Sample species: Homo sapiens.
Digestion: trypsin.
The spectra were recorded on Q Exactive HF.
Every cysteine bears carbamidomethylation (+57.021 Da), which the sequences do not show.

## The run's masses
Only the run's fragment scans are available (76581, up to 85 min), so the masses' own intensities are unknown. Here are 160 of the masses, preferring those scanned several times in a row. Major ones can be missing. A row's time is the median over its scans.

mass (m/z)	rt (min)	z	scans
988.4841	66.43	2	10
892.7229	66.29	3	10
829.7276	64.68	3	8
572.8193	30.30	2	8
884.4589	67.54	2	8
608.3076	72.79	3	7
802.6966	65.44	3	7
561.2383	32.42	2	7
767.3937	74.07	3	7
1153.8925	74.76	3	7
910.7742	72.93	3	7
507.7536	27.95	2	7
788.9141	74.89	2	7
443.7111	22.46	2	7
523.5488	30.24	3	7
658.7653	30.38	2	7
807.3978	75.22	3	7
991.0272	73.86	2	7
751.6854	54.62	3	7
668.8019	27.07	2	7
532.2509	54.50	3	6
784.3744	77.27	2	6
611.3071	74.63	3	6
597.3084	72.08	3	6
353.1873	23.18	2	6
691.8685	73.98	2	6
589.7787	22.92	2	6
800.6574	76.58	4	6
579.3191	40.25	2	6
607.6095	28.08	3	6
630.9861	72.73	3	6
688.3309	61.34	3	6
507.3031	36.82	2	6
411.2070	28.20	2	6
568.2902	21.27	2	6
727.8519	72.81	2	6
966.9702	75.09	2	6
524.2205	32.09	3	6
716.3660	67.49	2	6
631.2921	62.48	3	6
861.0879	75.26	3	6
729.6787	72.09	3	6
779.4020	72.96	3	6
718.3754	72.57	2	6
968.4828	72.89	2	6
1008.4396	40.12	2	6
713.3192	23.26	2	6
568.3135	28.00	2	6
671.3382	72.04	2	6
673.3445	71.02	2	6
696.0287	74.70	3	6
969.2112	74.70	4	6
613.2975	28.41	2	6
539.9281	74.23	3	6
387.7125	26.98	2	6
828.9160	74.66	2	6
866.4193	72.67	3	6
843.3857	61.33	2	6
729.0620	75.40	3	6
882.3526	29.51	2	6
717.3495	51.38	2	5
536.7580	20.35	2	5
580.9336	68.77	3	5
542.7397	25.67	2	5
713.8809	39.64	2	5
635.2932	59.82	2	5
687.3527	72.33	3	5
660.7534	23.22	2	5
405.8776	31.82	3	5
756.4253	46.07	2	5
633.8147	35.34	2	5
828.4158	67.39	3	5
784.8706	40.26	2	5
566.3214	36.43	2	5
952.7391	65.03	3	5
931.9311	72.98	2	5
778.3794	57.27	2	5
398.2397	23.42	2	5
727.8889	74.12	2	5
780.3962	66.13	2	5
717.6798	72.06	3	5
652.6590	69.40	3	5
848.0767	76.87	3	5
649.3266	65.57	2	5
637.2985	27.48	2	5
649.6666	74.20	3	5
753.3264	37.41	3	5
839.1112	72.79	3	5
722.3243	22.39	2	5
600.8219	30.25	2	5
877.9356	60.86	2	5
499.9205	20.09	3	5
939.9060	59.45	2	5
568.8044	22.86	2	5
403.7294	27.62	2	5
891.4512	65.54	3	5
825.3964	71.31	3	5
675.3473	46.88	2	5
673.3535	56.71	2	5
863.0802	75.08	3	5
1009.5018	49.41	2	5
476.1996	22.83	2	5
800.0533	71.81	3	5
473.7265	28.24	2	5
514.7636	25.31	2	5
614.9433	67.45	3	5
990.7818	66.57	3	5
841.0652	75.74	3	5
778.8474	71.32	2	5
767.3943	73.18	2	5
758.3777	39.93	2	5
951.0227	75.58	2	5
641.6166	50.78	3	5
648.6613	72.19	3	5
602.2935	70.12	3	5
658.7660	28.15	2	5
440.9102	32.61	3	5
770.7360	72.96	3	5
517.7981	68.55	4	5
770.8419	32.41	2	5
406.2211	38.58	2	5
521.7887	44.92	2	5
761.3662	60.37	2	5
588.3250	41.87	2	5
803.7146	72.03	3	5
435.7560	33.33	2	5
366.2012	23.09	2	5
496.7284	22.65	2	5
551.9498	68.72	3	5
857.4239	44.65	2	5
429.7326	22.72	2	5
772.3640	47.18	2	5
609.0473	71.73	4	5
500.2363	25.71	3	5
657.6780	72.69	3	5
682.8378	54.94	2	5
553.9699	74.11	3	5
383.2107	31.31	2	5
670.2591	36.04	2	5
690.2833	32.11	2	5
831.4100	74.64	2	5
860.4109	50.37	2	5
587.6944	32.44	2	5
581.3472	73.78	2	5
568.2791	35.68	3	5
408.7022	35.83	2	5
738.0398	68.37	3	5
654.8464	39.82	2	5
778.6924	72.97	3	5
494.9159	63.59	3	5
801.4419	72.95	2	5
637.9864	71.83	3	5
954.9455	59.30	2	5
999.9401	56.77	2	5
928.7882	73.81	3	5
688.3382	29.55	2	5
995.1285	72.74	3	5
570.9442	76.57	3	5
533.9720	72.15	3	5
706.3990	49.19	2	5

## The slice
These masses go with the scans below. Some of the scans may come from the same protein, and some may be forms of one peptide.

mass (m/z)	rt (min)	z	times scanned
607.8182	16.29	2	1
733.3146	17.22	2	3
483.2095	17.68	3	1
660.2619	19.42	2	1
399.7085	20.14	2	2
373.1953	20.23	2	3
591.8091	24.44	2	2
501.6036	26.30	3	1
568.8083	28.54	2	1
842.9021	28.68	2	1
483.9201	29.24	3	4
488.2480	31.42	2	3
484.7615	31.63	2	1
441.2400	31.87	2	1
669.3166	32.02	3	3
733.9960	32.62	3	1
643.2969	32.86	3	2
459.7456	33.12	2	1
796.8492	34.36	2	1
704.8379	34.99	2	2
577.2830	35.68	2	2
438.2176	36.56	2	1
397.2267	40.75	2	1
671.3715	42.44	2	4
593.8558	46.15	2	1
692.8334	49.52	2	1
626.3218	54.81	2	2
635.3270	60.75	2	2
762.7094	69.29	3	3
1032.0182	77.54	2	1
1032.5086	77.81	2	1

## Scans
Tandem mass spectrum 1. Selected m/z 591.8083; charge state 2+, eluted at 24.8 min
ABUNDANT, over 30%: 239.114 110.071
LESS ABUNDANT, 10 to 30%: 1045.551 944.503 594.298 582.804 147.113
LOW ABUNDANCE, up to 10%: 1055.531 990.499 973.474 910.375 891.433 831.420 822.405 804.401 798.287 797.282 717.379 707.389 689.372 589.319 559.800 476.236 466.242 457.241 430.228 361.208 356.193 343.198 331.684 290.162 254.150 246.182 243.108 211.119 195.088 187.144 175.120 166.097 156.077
Candidates, best first:
1) HTLNQIDS[+27.9949]VK - 0.90
Protein: Alpha-2-HS-glycoprotein (AHSG, P12763, Bos taurus), a common contaminant
Identified fragments:
| m/z | ion |
|---|---|
| 147.113 | y1+ |
| 246.182 | y2+ |
| 361.208 | y3+ |
| 476.236 | y4+ |
| 589.319 | y5+ |
| 717.379 | y6+ |
| 831.420 | y7+ |
| 944.503 | y8+ |
| 1045.551 | y9+ |
| 239.114 | b2+ |
| 466.242 | b4+ |
| 594.298 | b5+ |
| 707.389 | b6+ |
| 822.405 | b7+ |
| 343.198 | y3-H2O+ |
| 689.372 | b6-H2O+ |
| 804.401 | b7-H2O+ |
| 211.119 | a2+ |
| 582.804 | parent-H2O++ |
| 243.108 | int NQ |
| 356.193 | int LNQ |
| 457.241 | int TLNQ |
| 110.071 | immonium H |

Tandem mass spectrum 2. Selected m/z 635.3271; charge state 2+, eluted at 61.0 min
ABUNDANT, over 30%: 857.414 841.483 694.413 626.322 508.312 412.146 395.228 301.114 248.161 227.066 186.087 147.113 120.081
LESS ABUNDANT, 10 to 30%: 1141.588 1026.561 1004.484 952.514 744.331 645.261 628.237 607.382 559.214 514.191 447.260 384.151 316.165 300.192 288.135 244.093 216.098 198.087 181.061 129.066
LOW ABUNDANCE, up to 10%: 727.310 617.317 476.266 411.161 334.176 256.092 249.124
Candidates, best first:
1) QDGQFSVLFTK - 0.99
Protein: Alpha-2-HS-glycoprotein (AHSG, P12763, Bos taurus), a common contaminant
Identified fragments:
| m/z | ion |
|---|---|
| 147.113 | y1+ |
| 248.161 | y2+ |
| 395.228 | y3+ |
| 508.312 | y4+ |
| 607.382 | y5+ |
| 694.413 | y6+ |
| 841.483 | y7+ |
| 1026.561 | y9+ |
| 1141.588 | y10+ |
| 244.093 | b2+ |
| 301.114 | b3+ |
| 952.514 | y8-NH3+ |
| 476.266 | y8-H2O++ |
| 227.066 | b2-NH3+ |
| 411.161 | b4-H2O+ |
| 412.146 | b4-NH3+ |
| 559.214 | b5-NH3+ |
| 645.261 | b6-H2O+ |
| 744.331 | b7-H2O+ |
| 857.414 | b8-H2O+ |
| 1004.484 | b9-H2O+ |
| 216.098 | a2+ |
| 626.322 | parent-H2O++ |
| 186.087 | int GQ |
| 249.124 | int FT |
| 300.192 | int SVL |
| 316.165 | int FSV-H2O |
| 334.176 | int FSV |
| 447.260 | int FSVL |
| 120.081 | immonium F |

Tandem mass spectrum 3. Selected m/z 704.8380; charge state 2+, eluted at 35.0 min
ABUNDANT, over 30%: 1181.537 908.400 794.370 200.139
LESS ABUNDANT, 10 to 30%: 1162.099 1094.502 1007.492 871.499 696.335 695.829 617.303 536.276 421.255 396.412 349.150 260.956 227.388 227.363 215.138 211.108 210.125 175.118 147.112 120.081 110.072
Candidates, best first:
1) QVSSVNEEDFVR - 0.99
Protein: Interleukin-6 receptor subunit beta (IL6ST, P40189)
Identified fragments:
| m/z | ion |
|---|---|
| 175.118 | y1+ |
| 421.255 | y3+ |
| 536.276 | y4+ |
| 794.370 | y6+ |
| 908.400 | y7+ |
| 1007.492 | y8+ |
| 1094.502 | y9+ |
| 1181.537 | y10+ |
| 210.125 | b2-H2O+ |
| 211.108 | b2-NH3+ |
| 200.139 | a2+ |
| 695.829 | parent-H2O++ |
| 696.335 | parent-NH3++ |
| 120.081 | immonium F |

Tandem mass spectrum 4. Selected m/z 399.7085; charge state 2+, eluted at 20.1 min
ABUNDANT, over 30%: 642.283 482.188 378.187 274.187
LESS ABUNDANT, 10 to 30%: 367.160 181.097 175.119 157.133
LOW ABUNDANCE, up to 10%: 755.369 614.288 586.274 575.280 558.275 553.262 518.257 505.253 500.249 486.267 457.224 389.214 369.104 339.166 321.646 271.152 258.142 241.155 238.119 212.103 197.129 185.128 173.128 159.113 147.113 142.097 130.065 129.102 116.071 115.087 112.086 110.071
Candidates, best first: no confident match

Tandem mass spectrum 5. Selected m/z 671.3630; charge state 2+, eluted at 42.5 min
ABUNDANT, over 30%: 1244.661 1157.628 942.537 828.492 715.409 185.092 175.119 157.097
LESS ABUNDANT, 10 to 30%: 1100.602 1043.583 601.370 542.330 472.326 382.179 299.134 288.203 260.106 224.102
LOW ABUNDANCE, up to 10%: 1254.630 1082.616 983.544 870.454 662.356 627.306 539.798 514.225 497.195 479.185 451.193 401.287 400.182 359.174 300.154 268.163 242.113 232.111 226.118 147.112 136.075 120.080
Candidates, best first:
1) PSGGTNINEALLR - 0.90
Protein: Inter-alpha-trypsin inhibitor heavy chain H2 (ITIH2, P19823)
Identified fragments:
| m/z | ion |
|---|---|
| 175.119 | y1+ |
| 288.203 | y2+ |
| 401.287 | y3+ |
| 472.326 | y4+ |
| 601.370 | y5+ |
| 715.409 | y6+ |
| 828.492 | y7+ |
| 942.537 | y8+ |
| 1043.583 | y9+ |
| 1100.602 | y10+ |
| 1157.628 | y11+ |
| 1244.661 | y12+ |
| 185.092 | b2+ |
| 242.113 | b3+ |
| 299.134 | b4+ |
| 400.182 | b5+ |
| 514.225 | b6+ |
| 627.306 | b7+ |
| 224.102 | b3-H2O+ |
| 497.195 | b6-NH3+ |
| 157.097 | a2+ |
| 662.356 | parent-H2O++ |

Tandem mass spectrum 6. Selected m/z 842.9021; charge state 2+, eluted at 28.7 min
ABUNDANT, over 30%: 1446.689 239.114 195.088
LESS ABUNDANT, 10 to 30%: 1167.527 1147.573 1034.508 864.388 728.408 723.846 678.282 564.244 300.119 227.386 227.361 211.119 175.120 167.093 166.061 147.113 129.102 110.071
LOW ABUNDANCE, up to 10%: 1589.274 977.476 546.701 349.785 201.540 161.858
Candidates, best first:
1) THPSDLGLSVNCQEK - 0.99
Protein: SLIT and NTRK-like protein 4 (SLITRK4, Q8IW52)
Identified fragments:
| m/z | ion |
|---|---|
| 147.113 | y1+ |
| 564.244 | y4+ |
| 678.282 | y5+ |
| 864.388 | y7+ |
| 977.476 | y8+ |
| 1147.573 | y10+ |
| 1446.689 | y13+ |
| 723.846 | y13++ |
| 239.114 | b2+ |
| 129.102 | y1-H2O+ |
| 211.119 | a2+ |
| 300.119 | int PSD |
| 110.071 | immonium H |

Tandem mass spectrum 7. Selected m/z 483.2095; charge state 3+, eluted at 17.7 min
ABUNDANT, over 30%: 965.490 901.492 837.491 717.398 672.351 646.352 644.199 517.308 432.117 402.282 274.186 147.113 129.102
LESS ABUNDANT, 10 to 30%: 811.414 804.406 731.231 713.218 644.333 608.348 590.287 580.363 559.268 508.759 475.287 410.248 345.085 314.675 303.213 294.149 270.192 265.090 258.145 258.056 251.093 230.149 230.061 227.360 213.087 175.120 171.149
Candidates, best first:
1) CD[-18.0106]SSPDSAEDVRK - 0.80
2) anything else - 0.20
Protein: Alpha-2-HS-glycoprotein (AHSG, P12763, Bos taurus), a common contaminant, if the peptide is right
Identified fragments:
| m/z | ion |
|---|---|
| 147.113 | y1+ |
| 303.213 | y2+ |
| 402.282 | y3+ |
| 517.308 | y4+ |
| 646.352 | y5+ |
| 717.398 | y6+ |
| 804.406 | y7+ |
| 508.759 | y9++ |
| 258.056 | b2+ |
| 345.085 | b3+ |
| 432.117 | b4+ |
| 644.199 | b6+ |
| 731.231 | b7+ |
| 129.102 | y1-H2O+ |
| 314.675 | y5-H2O++ |
| 713.218 | b7-H2O+ |
| 230.061 | a2+ |
| 213.087 | int PD |

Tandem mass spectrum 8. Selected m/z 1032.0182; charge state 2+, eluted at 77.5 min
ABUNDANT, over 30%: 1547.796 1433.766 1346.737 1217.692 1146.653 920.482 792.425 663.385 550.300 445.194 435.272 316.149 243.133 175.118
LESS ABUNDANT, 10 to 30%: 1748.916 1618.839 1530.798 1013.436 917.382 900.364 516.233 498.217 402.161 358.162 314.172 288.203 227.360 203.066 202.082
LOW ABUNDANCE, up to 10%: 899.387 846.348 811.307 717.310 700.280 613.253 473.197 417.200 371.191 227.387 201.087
Candidates, best first:
1) SDLEANSEALIQEIDFLR - 0.99
Identified fragments:
| m/z | ion |
|---|---|
| 175.118 | y1+ |
| 288.203 | y2+ |
| 435.272 | y3+ |
| 550.300 | y4+ |
| 663.385 | y5+ |
| 792.425 | y6+ |
| 920.482 | y7+ |
| 1146.653 | y9+ |
| 1217.692 | y10+ |
| 1346.737 | y11+ |
| 1433.766 | y12+ |
| 1547.796 | y13+ |
| 1618.839 | y14+ |
| 203.066 | b2+ |
| 316.149 | b3+ |
| 445.194 | b4+ |
| 516.233 | b5+ |
| 717.310 | b7+ |
| 846.348 | b8+ |
| 917.382 | b9+ |
| 1530.798 | y13-NH3+ |
| 498.217 | b5-H2O+ |
| 613.253 | b6-NH3+ |
| 700.280 | b7-NH3+ |
| 899.387 | b9-H2O+ |
| 900.364 | b9-NH3+ |
| 1013.436 | b10-NH3+ |
| 417.200 | a4+ |
| 201.087 | int EA |
| 202.082 | int NS |
| 243.133 | int LE |
| 314.172 | int LEA |
| 358.162 | int DLE |
| 371.191 | int IQE |
| 402.161 | int EANS |

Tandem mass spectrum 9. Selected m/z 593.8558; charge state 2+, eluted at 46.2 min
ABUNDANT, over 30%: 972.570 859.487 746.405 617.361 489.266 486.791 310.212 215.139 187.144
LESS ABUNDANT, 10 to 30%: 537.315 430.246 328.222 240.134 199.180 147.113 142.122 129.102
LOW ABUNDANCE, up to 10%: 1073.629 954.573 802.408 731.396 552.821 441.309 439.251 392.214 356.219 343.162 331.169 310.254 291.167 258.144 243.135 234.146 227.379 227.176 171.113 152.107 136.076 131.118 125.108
Candidates, best first:
1) ITLITEQLQK - 0.98
Protein: Protein FAM53C (FAM53C, Q9NYF3)
Identified fragments:
| m/z | ion |
|---|---|
| 147.113 | y1+ |
| 746.405 | y6+ |
| 859.487 | y7+ |
| 430.246 | y7++ |
| 972.570 | y8+ |
| 486.791 | y8++ |
| 1073.629 | y9+ |
| 537.315 | y9++ |
| 215.139 | b2+ |
| 328.222 | b3+ |
| 441.309 | b4+ |
| 129.102 | y1-H2O+ |
| 258.144 | y2-NH3+ |
| 954.573 | y8-H2O+ |
| 310.212 | b3-H2O+ |
| 187.144 | a2+ |
| 199.180 | int LI-CO |
| 227.176 | int LI |

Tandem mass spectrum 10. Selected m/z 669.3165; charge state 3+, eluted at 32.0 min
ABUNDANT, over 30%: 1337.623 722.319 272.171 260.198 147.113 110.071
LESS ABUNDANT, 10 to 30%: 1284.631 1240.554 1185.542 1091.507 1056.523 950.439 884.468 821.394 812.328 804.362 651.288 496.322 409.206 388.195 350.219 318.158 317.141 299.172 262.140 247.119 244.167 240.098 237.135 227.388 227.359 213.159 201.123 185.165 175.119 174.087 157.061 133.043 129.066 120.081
Candidates, best first:
1) [+27.9949]-QQTQHAVEGDCDIHVLK - 0.70
2) QQT[+27.9949]QHAVEGDCDIHVLK - 0.15
3) anything else - 0.15
The doubt is over which residue is modified.
Protein: Alpha-2-HS-glycoprotein (AHSG, P12763, Bos taurus), a common contaminant
Identified fragments for the first candidate:
| m/z | ion |
|---|---|
| 147.113 | y1+ |
| 260.198 | y2+ |
| 496.322 | y4+ |
| 884.468 | y7+ |
| 1056.523 | y9+ |
| 1284.631 | y11+ |
| 157.061 | b1+ |
| 651.288 | b5+ |
| 722.319 | b6+ |
| 821.394 | b7+ |
| 950.439 | b8+ |
| 317.141 | b5-H2O++ |
| 804.362 | b7-NH3+ |
| 129.066 | a1+ |
| 185.165 | int VL-CO |
| 213.159 | int VL |
| 237.135 | int HV |
| 350.219 | int IHV |
| 110.071 | immonium H |
| 133.043 | immonium C(cam) |

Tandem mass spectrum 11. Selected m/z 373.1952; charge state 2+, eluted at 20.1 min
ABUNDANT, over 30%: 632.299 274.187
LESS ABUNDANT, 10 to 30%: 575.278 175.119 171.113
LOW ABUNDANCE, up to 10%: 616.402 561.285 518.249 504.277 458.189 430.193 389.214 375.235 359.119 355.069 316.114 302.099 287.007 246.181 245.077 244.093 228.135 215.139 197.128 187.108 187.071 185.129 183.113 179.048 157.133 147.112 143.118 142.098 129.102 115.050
Candidates, best first:
1) LGGEDVR - 0.99
Protein: Alpha-2-HS-glycoprotein (AHSG, P12763, Bos taurus), a common contaminant
Identified fragments:
| m/z | ion |
|---|---|
| 175.119 | y1+ |
| 274.187 | y2+ |
| 389.214 | y3+ |
| 575.278 | y5+ |
| 632.299 | y6+ |
| 171.113 | b2+ |
| 228.135 | b3+ |
| 143.118 | a2+ |
| 115.050 | int GG |
| 187.071 | int GE |
| 244.093 | int GGE |
| 245.077 | int ED |
| 302.099 | int GED |
| 359.119 | int GGED |

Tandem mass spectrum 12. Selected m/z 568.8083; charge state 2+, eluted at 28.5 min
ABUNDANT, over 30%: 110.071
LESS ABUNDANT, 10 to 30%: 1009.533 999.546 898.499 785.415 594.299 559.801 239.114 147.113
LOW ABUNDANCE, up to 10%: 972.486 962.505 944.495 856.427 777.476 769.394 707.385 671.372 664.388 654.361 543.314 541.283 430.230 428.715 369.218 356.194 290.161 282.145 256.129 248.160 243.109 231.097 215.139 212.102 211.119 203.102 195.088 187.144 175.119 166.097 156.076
Against scan 1, this peptide measures about 46.00 Da lighter. Recurring here: scan 1's b2+, b5+, b6+ and y1+. Moved by the same mass: scan 1's y4+ to 430.230, y5+ to 543.314, y6+ to 671.372, y7+ to 785.415, y8+ to 898.499.
Candidates, best first:
1) HTLNQID[-18.0106]SVK - 0.70
2) HTLNQIDS[-18.0106]VK - 0.20
The doubt is over which residue is modified.
Protein: Alpha-2-HS-glycoprotein (AHSG, P12763, Bos taurus), a common contaminant
Identified fragments for the first candidate:
| m/z | ion |
|---|---|
| 147.113 | y1+ |
| 430.230 | y4+ |
| 543.314 | y5+ |
| 671.372 | y6+ |
| 785.415 | y7+ |
| 898.499 | y8+ |
| 999.546 | y9+ |
| 239.114 | b2+ |
| 594.299 | b5+ |
| 707.385 | b6+ |
| 972.486 | b9-H2O+ |
| 211.119 | a2+ |
| 559.801 | parent-H2O++ |
| 187.144 | int TL-CO |
| 215.139 | int TL |
| 243.109 | int NQ |
| 356.194 | int LNQ |
| 110.071 | immonium H |

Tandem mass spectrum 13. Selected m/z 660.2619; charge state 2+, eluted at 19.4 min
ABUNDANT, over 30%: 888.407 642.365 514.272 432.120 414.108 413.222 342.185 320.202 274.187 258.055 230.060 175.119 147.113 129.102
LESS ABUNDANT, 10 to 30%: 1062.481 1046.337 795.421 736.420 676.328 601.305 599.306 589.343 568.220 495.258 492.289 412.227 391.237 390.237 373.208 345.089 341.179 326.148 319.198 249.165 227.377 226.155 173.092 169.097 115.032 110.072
Candidates, best first:
1) CD[-18.0106]SSPDSAEDVR - 0.90
Protein: Alpha-2-HS-glycoprotein (AHSG, P12763, Bos taurus), a common contaminant
Identified fragments:
| m/z | ion |
|---|---|
| 175.119 | y1+ |
| 274.187 | y2+ |
| 676.328 | y6+ |
| 888.407 | y8+ |
| 1062.481 | y10+ |
| 258.055 | b2+ |
| 345.089 | b3+ |
| 432.120 | b4+ |
| 1046.337 | b10+ |
| 414.108 | b4-H2O+ |
| 230.060 | a2+ |

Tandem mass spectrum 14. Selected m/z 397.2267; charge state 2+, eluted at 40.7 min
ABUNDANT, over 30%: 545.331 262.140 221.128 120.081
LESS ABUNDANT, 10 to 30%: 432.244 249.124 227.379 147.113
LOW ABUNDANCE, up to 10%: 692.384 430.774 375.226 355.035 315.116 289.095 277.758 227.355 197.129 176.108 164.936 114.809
Candidates, best first:
1) TFLGLDK - 0.50
2) TFIGLDK - 0.50
Leucine and isoleucine cannot be told apart here.
Protein: Divergent protein kinase domain 2B (DIPK2B, Q9H7Y0) (or a close relative)
Identified fragments for the first candidate:
| m/z | ion |
|---|---|
| 147.113 | y1+ |
| 262.140 | y2+ |
| 375.226 | y3+ |
| 432.244 | y4+ |
| 545.331 | y5+ |
| 249.124 | b2+ |
| 221.128 | a2+ |
| 120.081 | immonium F |

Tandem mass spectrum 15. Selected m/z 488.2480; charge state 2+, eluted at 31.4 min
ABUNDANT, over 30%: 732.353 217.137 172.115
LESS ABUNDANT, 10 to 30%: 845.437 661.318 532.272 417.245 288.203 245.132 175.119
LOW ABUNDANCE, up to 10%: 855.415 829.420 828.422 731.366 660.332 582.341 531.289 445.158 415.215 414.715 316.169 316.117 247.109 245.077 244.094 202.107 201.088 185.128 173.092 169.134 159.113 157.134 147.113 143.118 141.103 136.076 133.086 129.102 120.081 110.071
Candidates, best first:
1) FPAELENR - 0.99
Protein: Golgin subfamily A member 7 (GOLGA7, Q7Z5G4)
Identified fragments:
| m/z | ion |
|---|---|
| 175.119 | y1+ |
| 531.289 | y4+ |
| 660.332 | y5+ |
| 731.366 | y6+ |
| 828.422 | y7+ |
| 414.715 | y7++ |
| 245.132 | b2+ |
| 316.169 | b3+ |
| 217.137 | a2+ |
| 120.081 | immonium F |

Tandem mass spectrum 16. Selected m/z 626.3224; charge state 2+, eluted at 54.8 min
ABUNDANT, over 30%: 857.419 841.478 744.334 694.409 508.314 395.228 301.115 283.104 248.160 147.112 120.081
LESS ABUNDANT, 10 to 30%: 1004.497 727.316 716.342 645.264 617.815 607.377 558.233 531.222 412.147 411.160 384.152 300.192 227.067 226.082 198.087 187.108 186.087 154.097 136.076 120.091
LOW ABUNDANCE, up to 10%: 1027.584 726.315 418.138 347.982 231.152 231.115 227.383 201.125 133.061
Candidates, best first:
1) QD[-18.0106]GQFSVLFTK - 0.30
2) anything else - 0.70
Protein: Alpha-2-HS-glycoprotein (AHSG, P12763, Bos taurus), a common contaminant, if the peptide is right
Identified fragments:
| m/z | ion |
|---|---|
| 147.112 | y1+ |
| 248.160 | y2+ |
| 395.228 | y3+ |
| 508.314 | y4+ |
| 607.377 | y5+ |
| 694.409 | y6+ |
| 841.478 | y7+ |
| 226.082 | b2+ |
| 283.104 | b3+ |
| 411.160 | b4+ |
| 558.233 | b5+ |
| 645.264 | b6+ |
| 744.334 | b7+ |
| 857.419 | b8+ |
| 1004.497 | b9+ |
| 726.315 | b7-H2O+ |
| 727.316 | b7-NH3+ |
| 198.087 | a2+ |
| 617.815 | parent-NH3++ |
| 186.087 | int GQ |
| 187.108 | int SV |
| 300.192 | int SVL |
| 120.081 | immonium F |

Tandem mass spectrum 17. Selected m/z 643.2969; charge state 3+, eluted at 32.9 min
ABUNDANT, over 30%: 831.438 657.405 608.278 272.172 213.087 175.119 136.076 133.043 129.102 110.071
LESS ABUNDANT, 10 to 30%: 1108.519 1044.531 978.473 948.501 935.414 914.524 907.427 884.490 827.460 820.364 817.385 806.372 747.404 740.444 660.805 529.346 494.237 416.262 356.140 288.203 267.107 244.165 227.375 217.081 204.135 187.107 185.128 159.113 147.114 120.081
Candidates, best first:
1) HEGLGNPDCGSM[+15.9949]QLQLR - 0.99
Protein: SLIT and NTRK-like protein 4 (SLITRK4, Q8IW52)
Identified fragments:
| m/z | ion |
|---|---|
| 175.119 | y1+ |
| 288.203 | y2+ |
| 416.262 | y3+ |
| 529.346 | y4+ |
| 657.405 | y5+ |
| 948.501 | y8+ |
| 1108.519 | y9+ |
| 660.805 | y11++ |
| 267.107 | b2+ |
| 494.237 | b5+ |
| 608.278 | b6+ |
| 820.364 | b8+ |
| 740.444 | y6-CH4SO+ |
| 884.490 | y8-CH4SO+ |
| 1044.531 | y9-CH4SO+ |
| 110.071 | immonium H |
| 133.043 | immonium C(cam) |

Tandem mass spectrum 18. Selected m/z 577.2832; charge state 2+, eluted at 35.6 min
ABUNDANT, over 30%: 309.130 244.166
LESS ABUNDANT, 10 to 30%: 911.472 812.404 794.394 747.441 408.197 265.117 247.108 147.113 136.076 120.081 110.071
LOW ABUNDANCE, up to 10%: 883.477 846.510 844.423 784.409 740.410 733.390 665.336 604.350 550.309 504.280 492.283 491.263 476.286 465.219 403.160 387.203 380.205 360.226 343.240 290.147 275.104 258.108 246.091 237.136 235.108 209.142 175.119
Candidates, best first:
1) EYQELMNVK - 0.90
Protein: Keratin, type II cytoskeletal 6A (KRT6A, P02538) (or a close relative), a common contaminant
Identified fragments:
| m/z | ion |
|---|---|
| 147.113 | y1+ |
| 360.226 | y3+ |
| 491.263 | y4+ |
| 604.350 | y5+ |
| 733.390 | y6+ |
| 844.423 | y7-NH3+ |
| 275.104 | b2-H2O+ |
| 403.160 | b3-H2O+ |
| 265.117 | a2+ |
| 136.076 | immonium Y |

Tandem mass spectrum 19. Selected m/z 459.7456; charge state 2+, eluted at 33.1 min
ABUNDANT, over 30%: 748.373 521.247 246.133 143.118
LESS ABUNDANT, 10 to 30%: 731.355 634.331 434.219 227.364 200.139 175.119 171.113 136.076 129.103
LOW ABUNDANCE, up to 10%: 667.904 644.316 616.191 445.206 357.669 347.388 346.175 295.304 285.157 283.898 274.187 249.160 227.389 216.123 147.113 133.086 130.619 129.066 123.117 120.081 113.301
Candidates, best first:
1) GINLSCVR - 0.99
Protein: Disco-interacting protein 2 homolog B (DIP2B, Q9P265)
Identified fragments:
| m/z | ion |
|---|---|
| 175.119 | y1+ |
| 274.187 | y2+ |
| 434.219 | y3+ |
| 521.247 | y4+ |
| 634.331 | y5+ |
| 748.373 | y6+ |
| 171.113 | b2+ |
| 285.157 | b3+ |
| 731.355 | y6-NH3+ |
| 143.118 | a2+ |

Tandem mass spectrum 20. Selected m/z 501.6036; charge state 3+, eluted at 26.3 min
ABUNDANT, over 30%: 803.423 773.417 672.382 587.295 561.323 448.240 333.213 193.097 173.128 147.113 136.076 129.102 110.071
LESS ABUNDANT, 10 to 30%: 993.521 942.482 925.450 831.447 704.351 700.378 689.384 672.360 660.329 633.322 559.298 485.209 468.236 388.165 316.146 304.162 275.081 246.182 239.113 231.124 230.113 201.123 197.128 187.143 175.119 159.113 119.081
Candidates, best first:
1) GYKHTLNQIDSVK - 0.99
Protein: Alpha-2-HS-glycoprotein (AHSG, P12763, Bos taurus), a common contaminant
Identified fragments:
| m/z | ion |
|---|---|
| 147.113 | y1+ |
| 246.182 | y2+ |
| 333.213 | y3+ |
| 448.240 | y4+ |
| 561.323 | y5+ |
| 689.384 | y6+ |
| 803.423 | y7+ |
| 587.295 | b5+ |
| 700.378 | b6+ |
| 942.482 | b8+ |
| 129.102 | y1-H2O+ |
| 672.360 | y6-NH3+ |
| 468.236 | b4-H2O+ |
| 925.450 | b8-NH3+ |
| 193.097 | a2+ |
| 559.298 | a5+ |
| 672.382 | a6+ |
| 239.113 | int HT |
| 110.071 | immonium H |
| 136.076 | immonium Y |

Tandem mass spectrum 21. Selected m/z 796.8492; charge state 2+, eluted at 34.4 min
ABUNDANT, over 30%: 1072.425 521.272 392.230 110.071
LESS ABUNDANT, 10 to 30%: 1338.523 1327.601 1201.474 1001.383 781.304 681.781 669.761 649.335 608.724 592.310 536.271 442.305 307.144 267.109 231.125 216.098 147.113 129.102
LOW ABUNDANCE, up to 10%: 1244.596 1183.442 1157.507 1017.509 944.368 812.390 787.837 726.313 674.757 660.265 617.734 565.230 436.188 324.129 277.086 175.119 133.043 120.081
Candidates, best first:
1) [+27.9949]-IIHEAGYSEEECK - 0.90
Protein: Guanine nucleotide-binding protein G(i) subunit alpha-1 (GNAI1, P63096)
Identified fragments:
| m/z | ion |
|---|---|
| 147.113 | y1+ |
| 307.144 | y2+ |
| 436.188 | y3+ |
| 565.230 | y4+ |
| 781.304 | y6+ |
| 944.368 | y7+ |
| 1001.383 | y8+ |
| 1072.425 | y9+ |
| 1201.474 | y10+ |
| 1338.523 | y11+ |
| 669.761 | y11++ |
| 726.313 | y12++ |
| 392.230 | b3+ |
| 521.272 | b4+ |
| 592.310 | b5+ |
| 649.335 | b6+ |
| 812.390 | b7+ |
| 1157.507 | b10+ |
| 129.102 | y1-H2O+ |
| 1183.442 | y10-H2O+ |
| 787.837 | parent-H2O++ |
| 267.109 | int HE |
| 110.071 | immonium H |
| 133.043 | immonium C(cam) |

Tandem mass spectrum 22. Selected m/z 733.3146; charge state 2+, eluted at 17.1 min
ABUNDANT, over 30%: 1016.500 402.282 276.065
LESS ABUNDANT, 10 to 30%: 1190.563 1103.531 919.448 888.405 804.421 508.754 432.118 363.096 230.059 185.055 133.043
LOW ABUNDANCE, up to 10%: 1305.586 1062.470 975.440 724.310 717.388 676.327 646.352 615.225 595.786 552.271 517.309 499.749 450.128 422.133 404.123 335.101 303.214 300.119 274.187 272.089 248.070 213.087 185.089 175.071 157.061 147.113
Candidates, best first:
1) CDSSPDSAEDVRK - 0.99
Protein: Alpha-2-HS-glycoprotein (AHSG, P12763, Bos taurus), a common contaminant
Identified fragments:
| m/z | ion |
|---|---|
| 147.113 | y1+ |
| 303.214 | y2+ |
| 402.282 | y3+ |
| 517.309 | y4+ |
| 646.352 | y5+ |
| 717.388 | y6+ |
| 804.421 | y7+ |
| 919.448 | y8+ |
| 1016.500 | y9+ |
| 508.754 | y9++ |
| 1103.531 | y10+ |
| 552.271 | y10++ |
| 1190.563 | y11+ |
| 595.786 | y11++ |
| 1305.586 | y12+ |
| 276.065 | b2+ |
| 363.096 | b3+ |
| 450.128 | b4+ |
| 499.749 | y9-H2O++ |
| 432.118 | b4-H2O+ |
| 133.043 | a1+ |
| 248.070 | a2+ |
| 335.101 | a3+ |
| 422.133 | a4+ |
| 724.310 | parent-H2O++ |
| 157.061 | int SS-H2O |
| 175.071 | int SS |
| 213.087 | int PD |
| 300.119 | int SPD |
| 615.225 | int PDSAED |

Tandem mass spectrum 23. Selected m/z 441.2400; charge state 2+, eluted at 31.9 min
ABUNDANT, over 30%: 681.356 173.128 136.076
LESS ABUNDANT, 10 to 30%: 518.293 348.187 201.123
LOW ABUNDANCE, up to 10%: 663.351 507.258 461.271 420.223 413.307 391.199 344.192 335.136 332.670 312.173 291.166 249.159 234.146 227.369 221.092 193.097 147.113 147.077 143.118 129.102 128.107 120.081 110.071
Candidates, best first:
1) SLYGLGGSK - 0.99
Protein: Keratin, type II cytoskeletal 6A (KRT6A, P02538) (or a close relative), a common contaminant
Identified fragments:
| m/z | ion |
|---|---|
| 147.113 | y1+ |
| 234.146 | y2+ |
| 291.166 | y3+ |
| 348.187 | y4+ |
| 461.271 | y5+ |
| 518.293 | y6+ |
| 681.356 | y7+ |
| 201.123 | b2+ |
| 129.102 | y1-H2O+ |
| 663.351 | y7-H2O+ |
| 332.670 | y7-NH3++ |
| 173.128 | a2+ |
| 193.097 | int YG-CO |
| 221.092 | int YG |
| 391.199 | int YGLG |
| 136.076 | immonium Y |

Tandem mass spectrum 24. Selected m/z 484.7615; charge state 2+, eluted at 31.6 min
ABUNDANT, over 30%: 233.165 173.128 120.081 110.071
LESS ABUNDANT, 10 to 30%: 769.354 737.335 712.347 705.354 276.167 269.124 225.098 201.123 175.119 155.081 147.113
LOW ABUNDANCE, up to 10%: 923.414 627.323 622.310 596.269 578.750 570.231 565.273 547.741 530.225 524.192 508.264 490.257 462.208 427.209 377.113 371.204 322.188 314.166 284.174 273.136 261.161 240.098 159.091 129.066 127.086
Candidates, best first:
1) DLLHVDTR - 0.95
Protein: SLIT and NTRK-like protein 4 (SLITRK4, Q8IW52)
Identified fragments:
| m/z | ion |
|---|---|
| 175.119 | y1+ |
| 276.167 | y2+ |
| 490.257 | y4+ |
| 627.323 | y5+ |
| 314.166 | y5++ |
| 201.123 | a2+ |
| 110.071 | immonium H |

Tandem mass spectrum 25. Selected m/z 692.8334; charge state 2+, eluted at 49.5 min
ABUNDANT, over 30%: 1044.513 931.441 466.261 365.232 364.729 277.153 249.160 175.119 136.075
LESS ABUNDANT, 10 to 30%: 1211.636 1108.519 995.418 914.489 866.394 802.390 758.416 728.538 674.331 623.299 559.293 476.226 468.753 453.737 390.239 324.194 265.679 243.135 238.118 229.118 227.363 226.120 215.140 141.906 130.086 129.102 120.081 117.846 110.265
Candidates, best first:
1) YLLEQDFPGM[+15.9949]R - 0.98
Protein: EH domain-containing protein 3 (EHD3, Q9NZN3) (or a close relative)
Identified fragments:
| m/z | ion |
|---|---|
| 175.119 | y1+ |
| 476.226 | y4+ |
| 623.299 | y5+ |
| 866.394 | y7+ |
| 995.418 | y8+ |
| 1108.519 | y9+ |
| 277.153 | b2+ |
| 390.239 | b3+ |
| 674.331 | y6-CH4SO+ |
| 802.390 | y7-CH4SO+ |
| 1044.513 | y9-CH4SO+ |
| 249.160 | a2+ |
| 215.140 | int LE-CO |
| 243.135 | int LE |
| 120.081 | immonium F |
| 136.075 | immonium Y |

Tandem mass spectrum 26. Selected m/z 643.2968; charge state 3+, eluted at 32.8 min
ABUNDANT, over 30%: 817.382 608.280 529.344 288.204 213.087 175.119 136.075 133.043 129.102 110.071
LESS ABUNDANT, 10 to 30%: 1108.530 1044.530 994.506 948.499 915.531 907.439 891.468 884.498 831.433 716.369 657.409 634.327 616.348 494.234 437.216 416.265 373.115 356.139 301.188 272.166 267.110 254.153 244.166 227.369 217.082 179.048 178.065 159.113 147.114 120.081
The same precursor as scan 17 and at about the same time. The peaks in common include that scan's b6+, y1+, y2+, y3+, y4+, y5+, y8+ and y9+.
Candidates, best first:
1) HEGLGNPDCGSM[+15.9949]QLQLR - 0.99
Protein: SLIT and NTRK-like protein 4 (SLITRK4, Q8IW52)
Identified fragments:
| m/z | ion |
|---|---|
| 175.119 | y1+ |
| 288.204 | y2+ |
| 416.265 | y3+ |
| 529.344 | y4+ |
| 657.409 | y5+ |
| 891.468 | y7+ |
| 948.499 | y8+ |
| 1108.530 | y9+ |
| 267.110 | b2+ |
| 437.216 | b4+ |
| 494.234 | b5+ |
| 608.280 | b6+ |
| 884.498 | y8-CH4SO+ |
| 1044.530 | y9-CH4SO+ |
| 373.115 | int PDC |
| 110.071 | immonium H |
| 133.043 | immonium C(cam) |

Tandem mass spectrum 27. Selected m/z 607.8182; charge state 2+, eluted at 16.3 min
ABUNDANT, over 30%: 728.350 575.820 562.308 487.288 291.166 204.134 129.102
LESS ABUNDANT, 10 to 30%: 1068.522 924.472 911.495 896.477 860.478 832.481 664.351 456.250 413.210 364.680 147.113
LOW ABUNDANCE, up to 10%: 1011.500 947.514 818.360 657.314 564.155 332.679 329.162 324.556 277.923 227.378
Candidates, best first:
1) M[+15.9949]RPQQAPVSGK - 0.99
Protein: Golgin subfamily A member 7 (GOLGA7, Q7Z5G4)
Identified fragments:
| m/z | ion |
|---|---|
| 147.113 | y1+ |
| 204.134 | y2+ |
| 291.166 | y3+ |
| 487.288 | y5+ |
| 911.495 | y9+ |
| 456.250 | y9++ |
| 657.314 | b5+ |
| 329.162 | b5++ |
| 728.350 | b6+ |
| 364.680 | b6++ |
| 413.210 | b7++ |
| 924.472 | b8+ |
| 1011.500 | b9+ |
| 1068.522 | b10+ |
| 129.102 | y1-H2O+ |
| 664.351 | b6-CH4SO+ |
| 860.478 | b8-CH4SO+ |
| 896.477 | a8+ |
| 575.820 | parent-CH4SO++ |

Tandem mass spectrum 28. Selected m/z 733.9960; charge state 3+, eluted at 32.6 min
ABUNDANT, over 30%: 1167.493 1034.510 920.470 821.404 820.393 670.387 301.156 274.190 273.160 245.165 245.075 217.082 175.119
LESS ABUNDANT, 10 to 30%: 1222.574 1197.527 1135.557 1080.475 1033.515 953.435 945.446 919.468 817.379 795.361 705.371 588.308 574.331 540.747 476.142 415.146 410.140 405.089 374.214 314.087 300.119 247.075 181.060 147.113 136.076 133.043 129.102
Candidates, best first:
1) ETNKQELCPM[+15.9949]GTGSDFDVR - 0.80
2) anything else - 0.20
Protein: SLIT and NTRK-like protein 4 (SLITRK4, Q8IW52), if the peptide is right
Identified fragments:
| m/z | ion |
|---|---|
| 175.119 | y1+ |
| 274.190 | y2+ |
| 795.361 | y7+ |
| 953.435 | y9+ |
| 1197.527 | y11+ |
| 301.156 | b5++ |
| 133.043 | immonium C(cam) |

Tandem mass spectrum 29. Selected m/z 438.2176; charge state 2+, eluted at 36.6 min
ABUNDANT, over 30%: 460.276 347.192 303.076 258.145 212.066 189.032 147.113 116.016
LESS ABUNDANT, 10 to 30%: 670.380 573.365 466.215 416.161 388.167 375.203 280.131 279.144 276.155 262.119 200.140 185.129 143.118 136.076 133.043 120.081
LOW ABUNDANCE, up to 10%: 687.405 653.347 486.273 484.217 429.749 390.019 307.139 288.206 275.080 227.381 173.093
Candidates, best first:
1) [+27.9949]-CNLLAEK - 0.90
Protein: Alpha-2-HS-glycoprotein (AHSG, P12763, Bos taurus), a common contaminant
Identified fragments:
| m/z | ion |
|---|---|
| 147.113 | y1+ |
| 276.155 | y2+ |
| 347.192 | y3+ |
| 460.276 | y4+ |
| 573.365 | y5+ |
| 687.405 | y6+ |
| 189.032 | b1+ |
| 303.076 | b2+ |
| 416.161 | b3+ |
| 258.145 | y2-H2O+ |
| 670.380 | y6-NH3+ |
| 275.080 | a2+ |
| 388.167 | a3+ |
| 185.129 | int LA |
| 133.043 | immonium C(cam) |

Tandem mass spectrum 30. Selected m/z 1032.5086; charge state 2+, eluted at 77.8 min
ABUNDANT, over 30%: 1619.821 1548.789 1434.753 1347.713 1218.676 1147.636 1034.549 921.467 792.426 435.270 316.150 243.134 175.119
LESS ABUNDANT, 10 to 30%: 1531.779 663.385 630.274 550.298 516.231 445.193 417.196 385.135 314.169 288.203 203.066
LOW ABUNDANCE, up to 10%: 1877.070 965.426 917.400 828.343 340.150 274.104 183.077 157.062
Compared with scan 8, this peptide measures about 0.98 Da heavier. Recurring here: that scan's b4+, b5+, y1+, y2+, y3+, y4+, y5+ and y6+. Shifted by that mass: that scan's y7+ to 921.467, y9+ to 1147.636, y10+ to 1218.676, y11+ to 1347.713, y12+ to 1434.753.
Candidates, best first:
1) SDLEANSEALIQ[+0.9840]EIDFLR - 0.99
Identified fragments:
| m/z | ion |
|---|---|
| 175.119 | y1+ |
| 288.203 | y2+ |
| 435.270 | y3+ |
| 550.298 | y4+ |
| 663.385 | y5+ |
| 792.426 | y6+ |
| 921.467 | y7+ |
| 1034.549 | y8+ |
| 1147.636 | y9+ |
| 1218.676 | y10+ |
| 1347.713 | y11+ |
| 1434.753 | y12+ |
| 1548.789 | y13+ |
| 1619.821 | y14+ |
| 203.066 | b2+ |
| 316.150 | b3+ |
| 445.193 | b4+ |
| 516.231 | b5+ |
| 630.274 | b6+ |
| 1531.779 | y13-NH3+ |
| 828.343 | b8-H2O+ |
| 417.196 | a4+ |
| 243.134 | int LE |
| 314.169 | int LEA |

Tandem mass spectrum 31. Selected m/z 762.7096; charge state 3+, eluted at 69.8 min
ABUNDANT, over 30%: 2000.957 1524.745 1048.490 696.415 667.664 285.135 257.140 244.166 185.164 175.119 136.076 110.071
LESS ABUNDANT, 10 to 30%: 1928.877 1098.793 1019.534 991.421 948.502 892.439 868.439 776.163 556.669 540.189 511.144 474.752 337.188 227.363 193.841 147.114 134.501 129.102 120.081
Candidates, best first: unknown

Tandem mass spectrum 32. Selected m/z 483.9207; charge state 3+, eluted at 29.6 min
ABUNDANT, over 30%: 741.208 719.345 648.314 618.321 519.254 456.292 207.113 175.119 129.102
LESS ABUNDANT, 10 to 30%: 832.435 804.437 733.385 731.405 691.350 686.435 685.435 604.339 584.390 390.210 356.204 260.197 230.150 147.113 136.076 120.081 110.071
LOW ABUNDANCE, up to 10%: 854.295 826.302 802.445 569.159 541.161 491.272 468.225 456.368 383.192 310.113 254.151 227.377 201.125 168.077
Candidates, best first:
1) RAQYEALVETNR - 0.99
Identified fragments:
| m/z | ion |
|---|---|
| 175.119 | y1+ |
| 390.210 | y3+ |
| 519.254 | y4+ |
| 618.321 | y5+ |
| 731.405 | y6+ |
| 802.445 | y7+ |
| 356.204 | b3+ |
| 648.314 | b5+ |
| 719.345 | b6+ |
| 832.435 | b7+ |
| 691.350 | a6+ |
| 804.437 | a7+ |
| 136.076 | immonium Y |

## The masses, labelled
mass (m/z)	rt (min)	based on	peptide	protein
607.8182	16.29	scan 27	M[+15.9949]RPQQAPVSGK	GOLGA7
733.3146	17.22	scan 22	CDSSPDSAEDVRK	AHSG of Bos taurus, a contaminant
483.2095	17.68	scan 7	CD[-18.0106]SSPDSAEDVRK (uncertain)	AHSG of Bos taurus, a contaminant, if the peptide is right
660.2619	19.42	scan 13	CD[-18.0106]SSPDSAEDVR	AHSG of Bos taurus, a contaminant
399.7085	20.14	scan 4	unknown	-
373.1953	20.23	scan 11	LGGEDVR	AHSG of Bos taurus, a contaminant
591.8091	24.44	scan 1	HTLNQIDS[+27.9949]VK	AHSG of Bos taurus, a contaminant
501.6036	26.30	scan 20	GYKHTLNQIDSVK	AHSG of Bos taurus, a contaminant
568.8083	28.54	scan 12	HTLNQID[-18.0106]SVK (site uncertain)	AHSG of Bos taurus, a contaminant
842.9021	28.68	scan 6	THPSDLGLSVNCQEK	SLITRK4
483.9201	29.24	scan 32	RAQYEALVETNR	-
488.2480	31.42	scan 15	FPAELENR	GOLGA7
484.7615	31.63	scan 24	DLLHVDTR	SLITRK4
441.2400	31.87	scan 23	SLYGLGGSK	KRT6A (or a close relative), a contaminant
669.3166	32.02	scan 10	[+27.9949]-QQTQHAVEGDCDIHVLK (site uncertain)	AHSG of Bos taurus, a contaminant
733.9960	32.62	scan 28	ETNKQELCPM[+15.9949]GTGSDFDVR (uncertain)	SLITRK4, if the peptide is right
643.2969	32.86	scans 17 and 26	HEGLGNPDCGSM[+15.9949]QLQLR	SLITRK4
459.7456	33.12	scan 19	GINLSCVR	DIP2B
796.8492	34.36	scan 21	[+27.9949]-IIHEAGYSEEECK	GNAI1
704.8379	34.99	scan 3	QVSSVNEEDFVR	IL6ST
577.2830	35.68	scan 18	EYQELMNVK	KRT6A (or a close relative), a contaminant
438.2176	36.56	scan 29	[+27.9949]-CNLLAEK	AHSG of Bos taurus, a contaminant
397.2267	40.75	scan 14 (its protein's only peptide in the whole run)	TFLGLDK (I or L uncertain)	DIPK2B (or a close relative) (rests on one peptide)
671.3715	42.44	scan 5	PSGGTNINEALLR	ITIH2
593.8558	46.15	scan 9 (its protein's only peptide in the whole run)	ITLITEQLQK	FAM53C (rests on one peptide)
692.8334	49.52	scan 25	YLLEQDFPGM[+15.9949]R	EHD3 (or a close relative)
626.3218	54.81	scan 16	QD[-18.0106]GQFSVLFTK (only a guess)	AHSG of Bos taurus, a contaminant, if the peptide is right
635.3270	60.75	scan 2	QDGQFSVLFTK	AHSG of Bos taurus, a contaminant
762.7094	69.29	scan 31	unknown	-
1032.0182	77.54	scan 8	SDLEANSEALIQEIDFLR	-
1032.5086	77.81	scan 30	SDLEANSEALIQ[+0.9840]EIDFLR	-

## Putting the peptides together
- Scans 1, 2, 10, 11, 12, 13, 20, 22 and 29: 8 peptides of Alpha-2-HS-glycoprotein (AHSG, P12763, Bos taurus), a common contaminant. These scans cover residues 55-67, 104-144, 219-225 and 239-245 of its 359 residues. Scans 7 and 16 may belong here too.
- Scans 6, 17, 24 and 26: 3 peptides of SLIT and NTRK-like protein 4 (SLITRK4, Q8IW52). These scans cover residues 350-364, 653-669 and 730-737 of its 837 residues. Scan 28 may belong here too.
- Scans 15 and 27: 2 peptides of Golgin subfamily A member 7 (GOLGA7, Q7Z5G4). These scans cover residues 1-11 and 30-37 of its 137 residues.
- Scans 18 and 23: 2 peptides of Keratin, type II cytoskeletal 6A (KRT6A, P02538), a common contaminant. These scans cover residues 60-68 and 447-455 of its 564 residues. Each could also come from a close relative.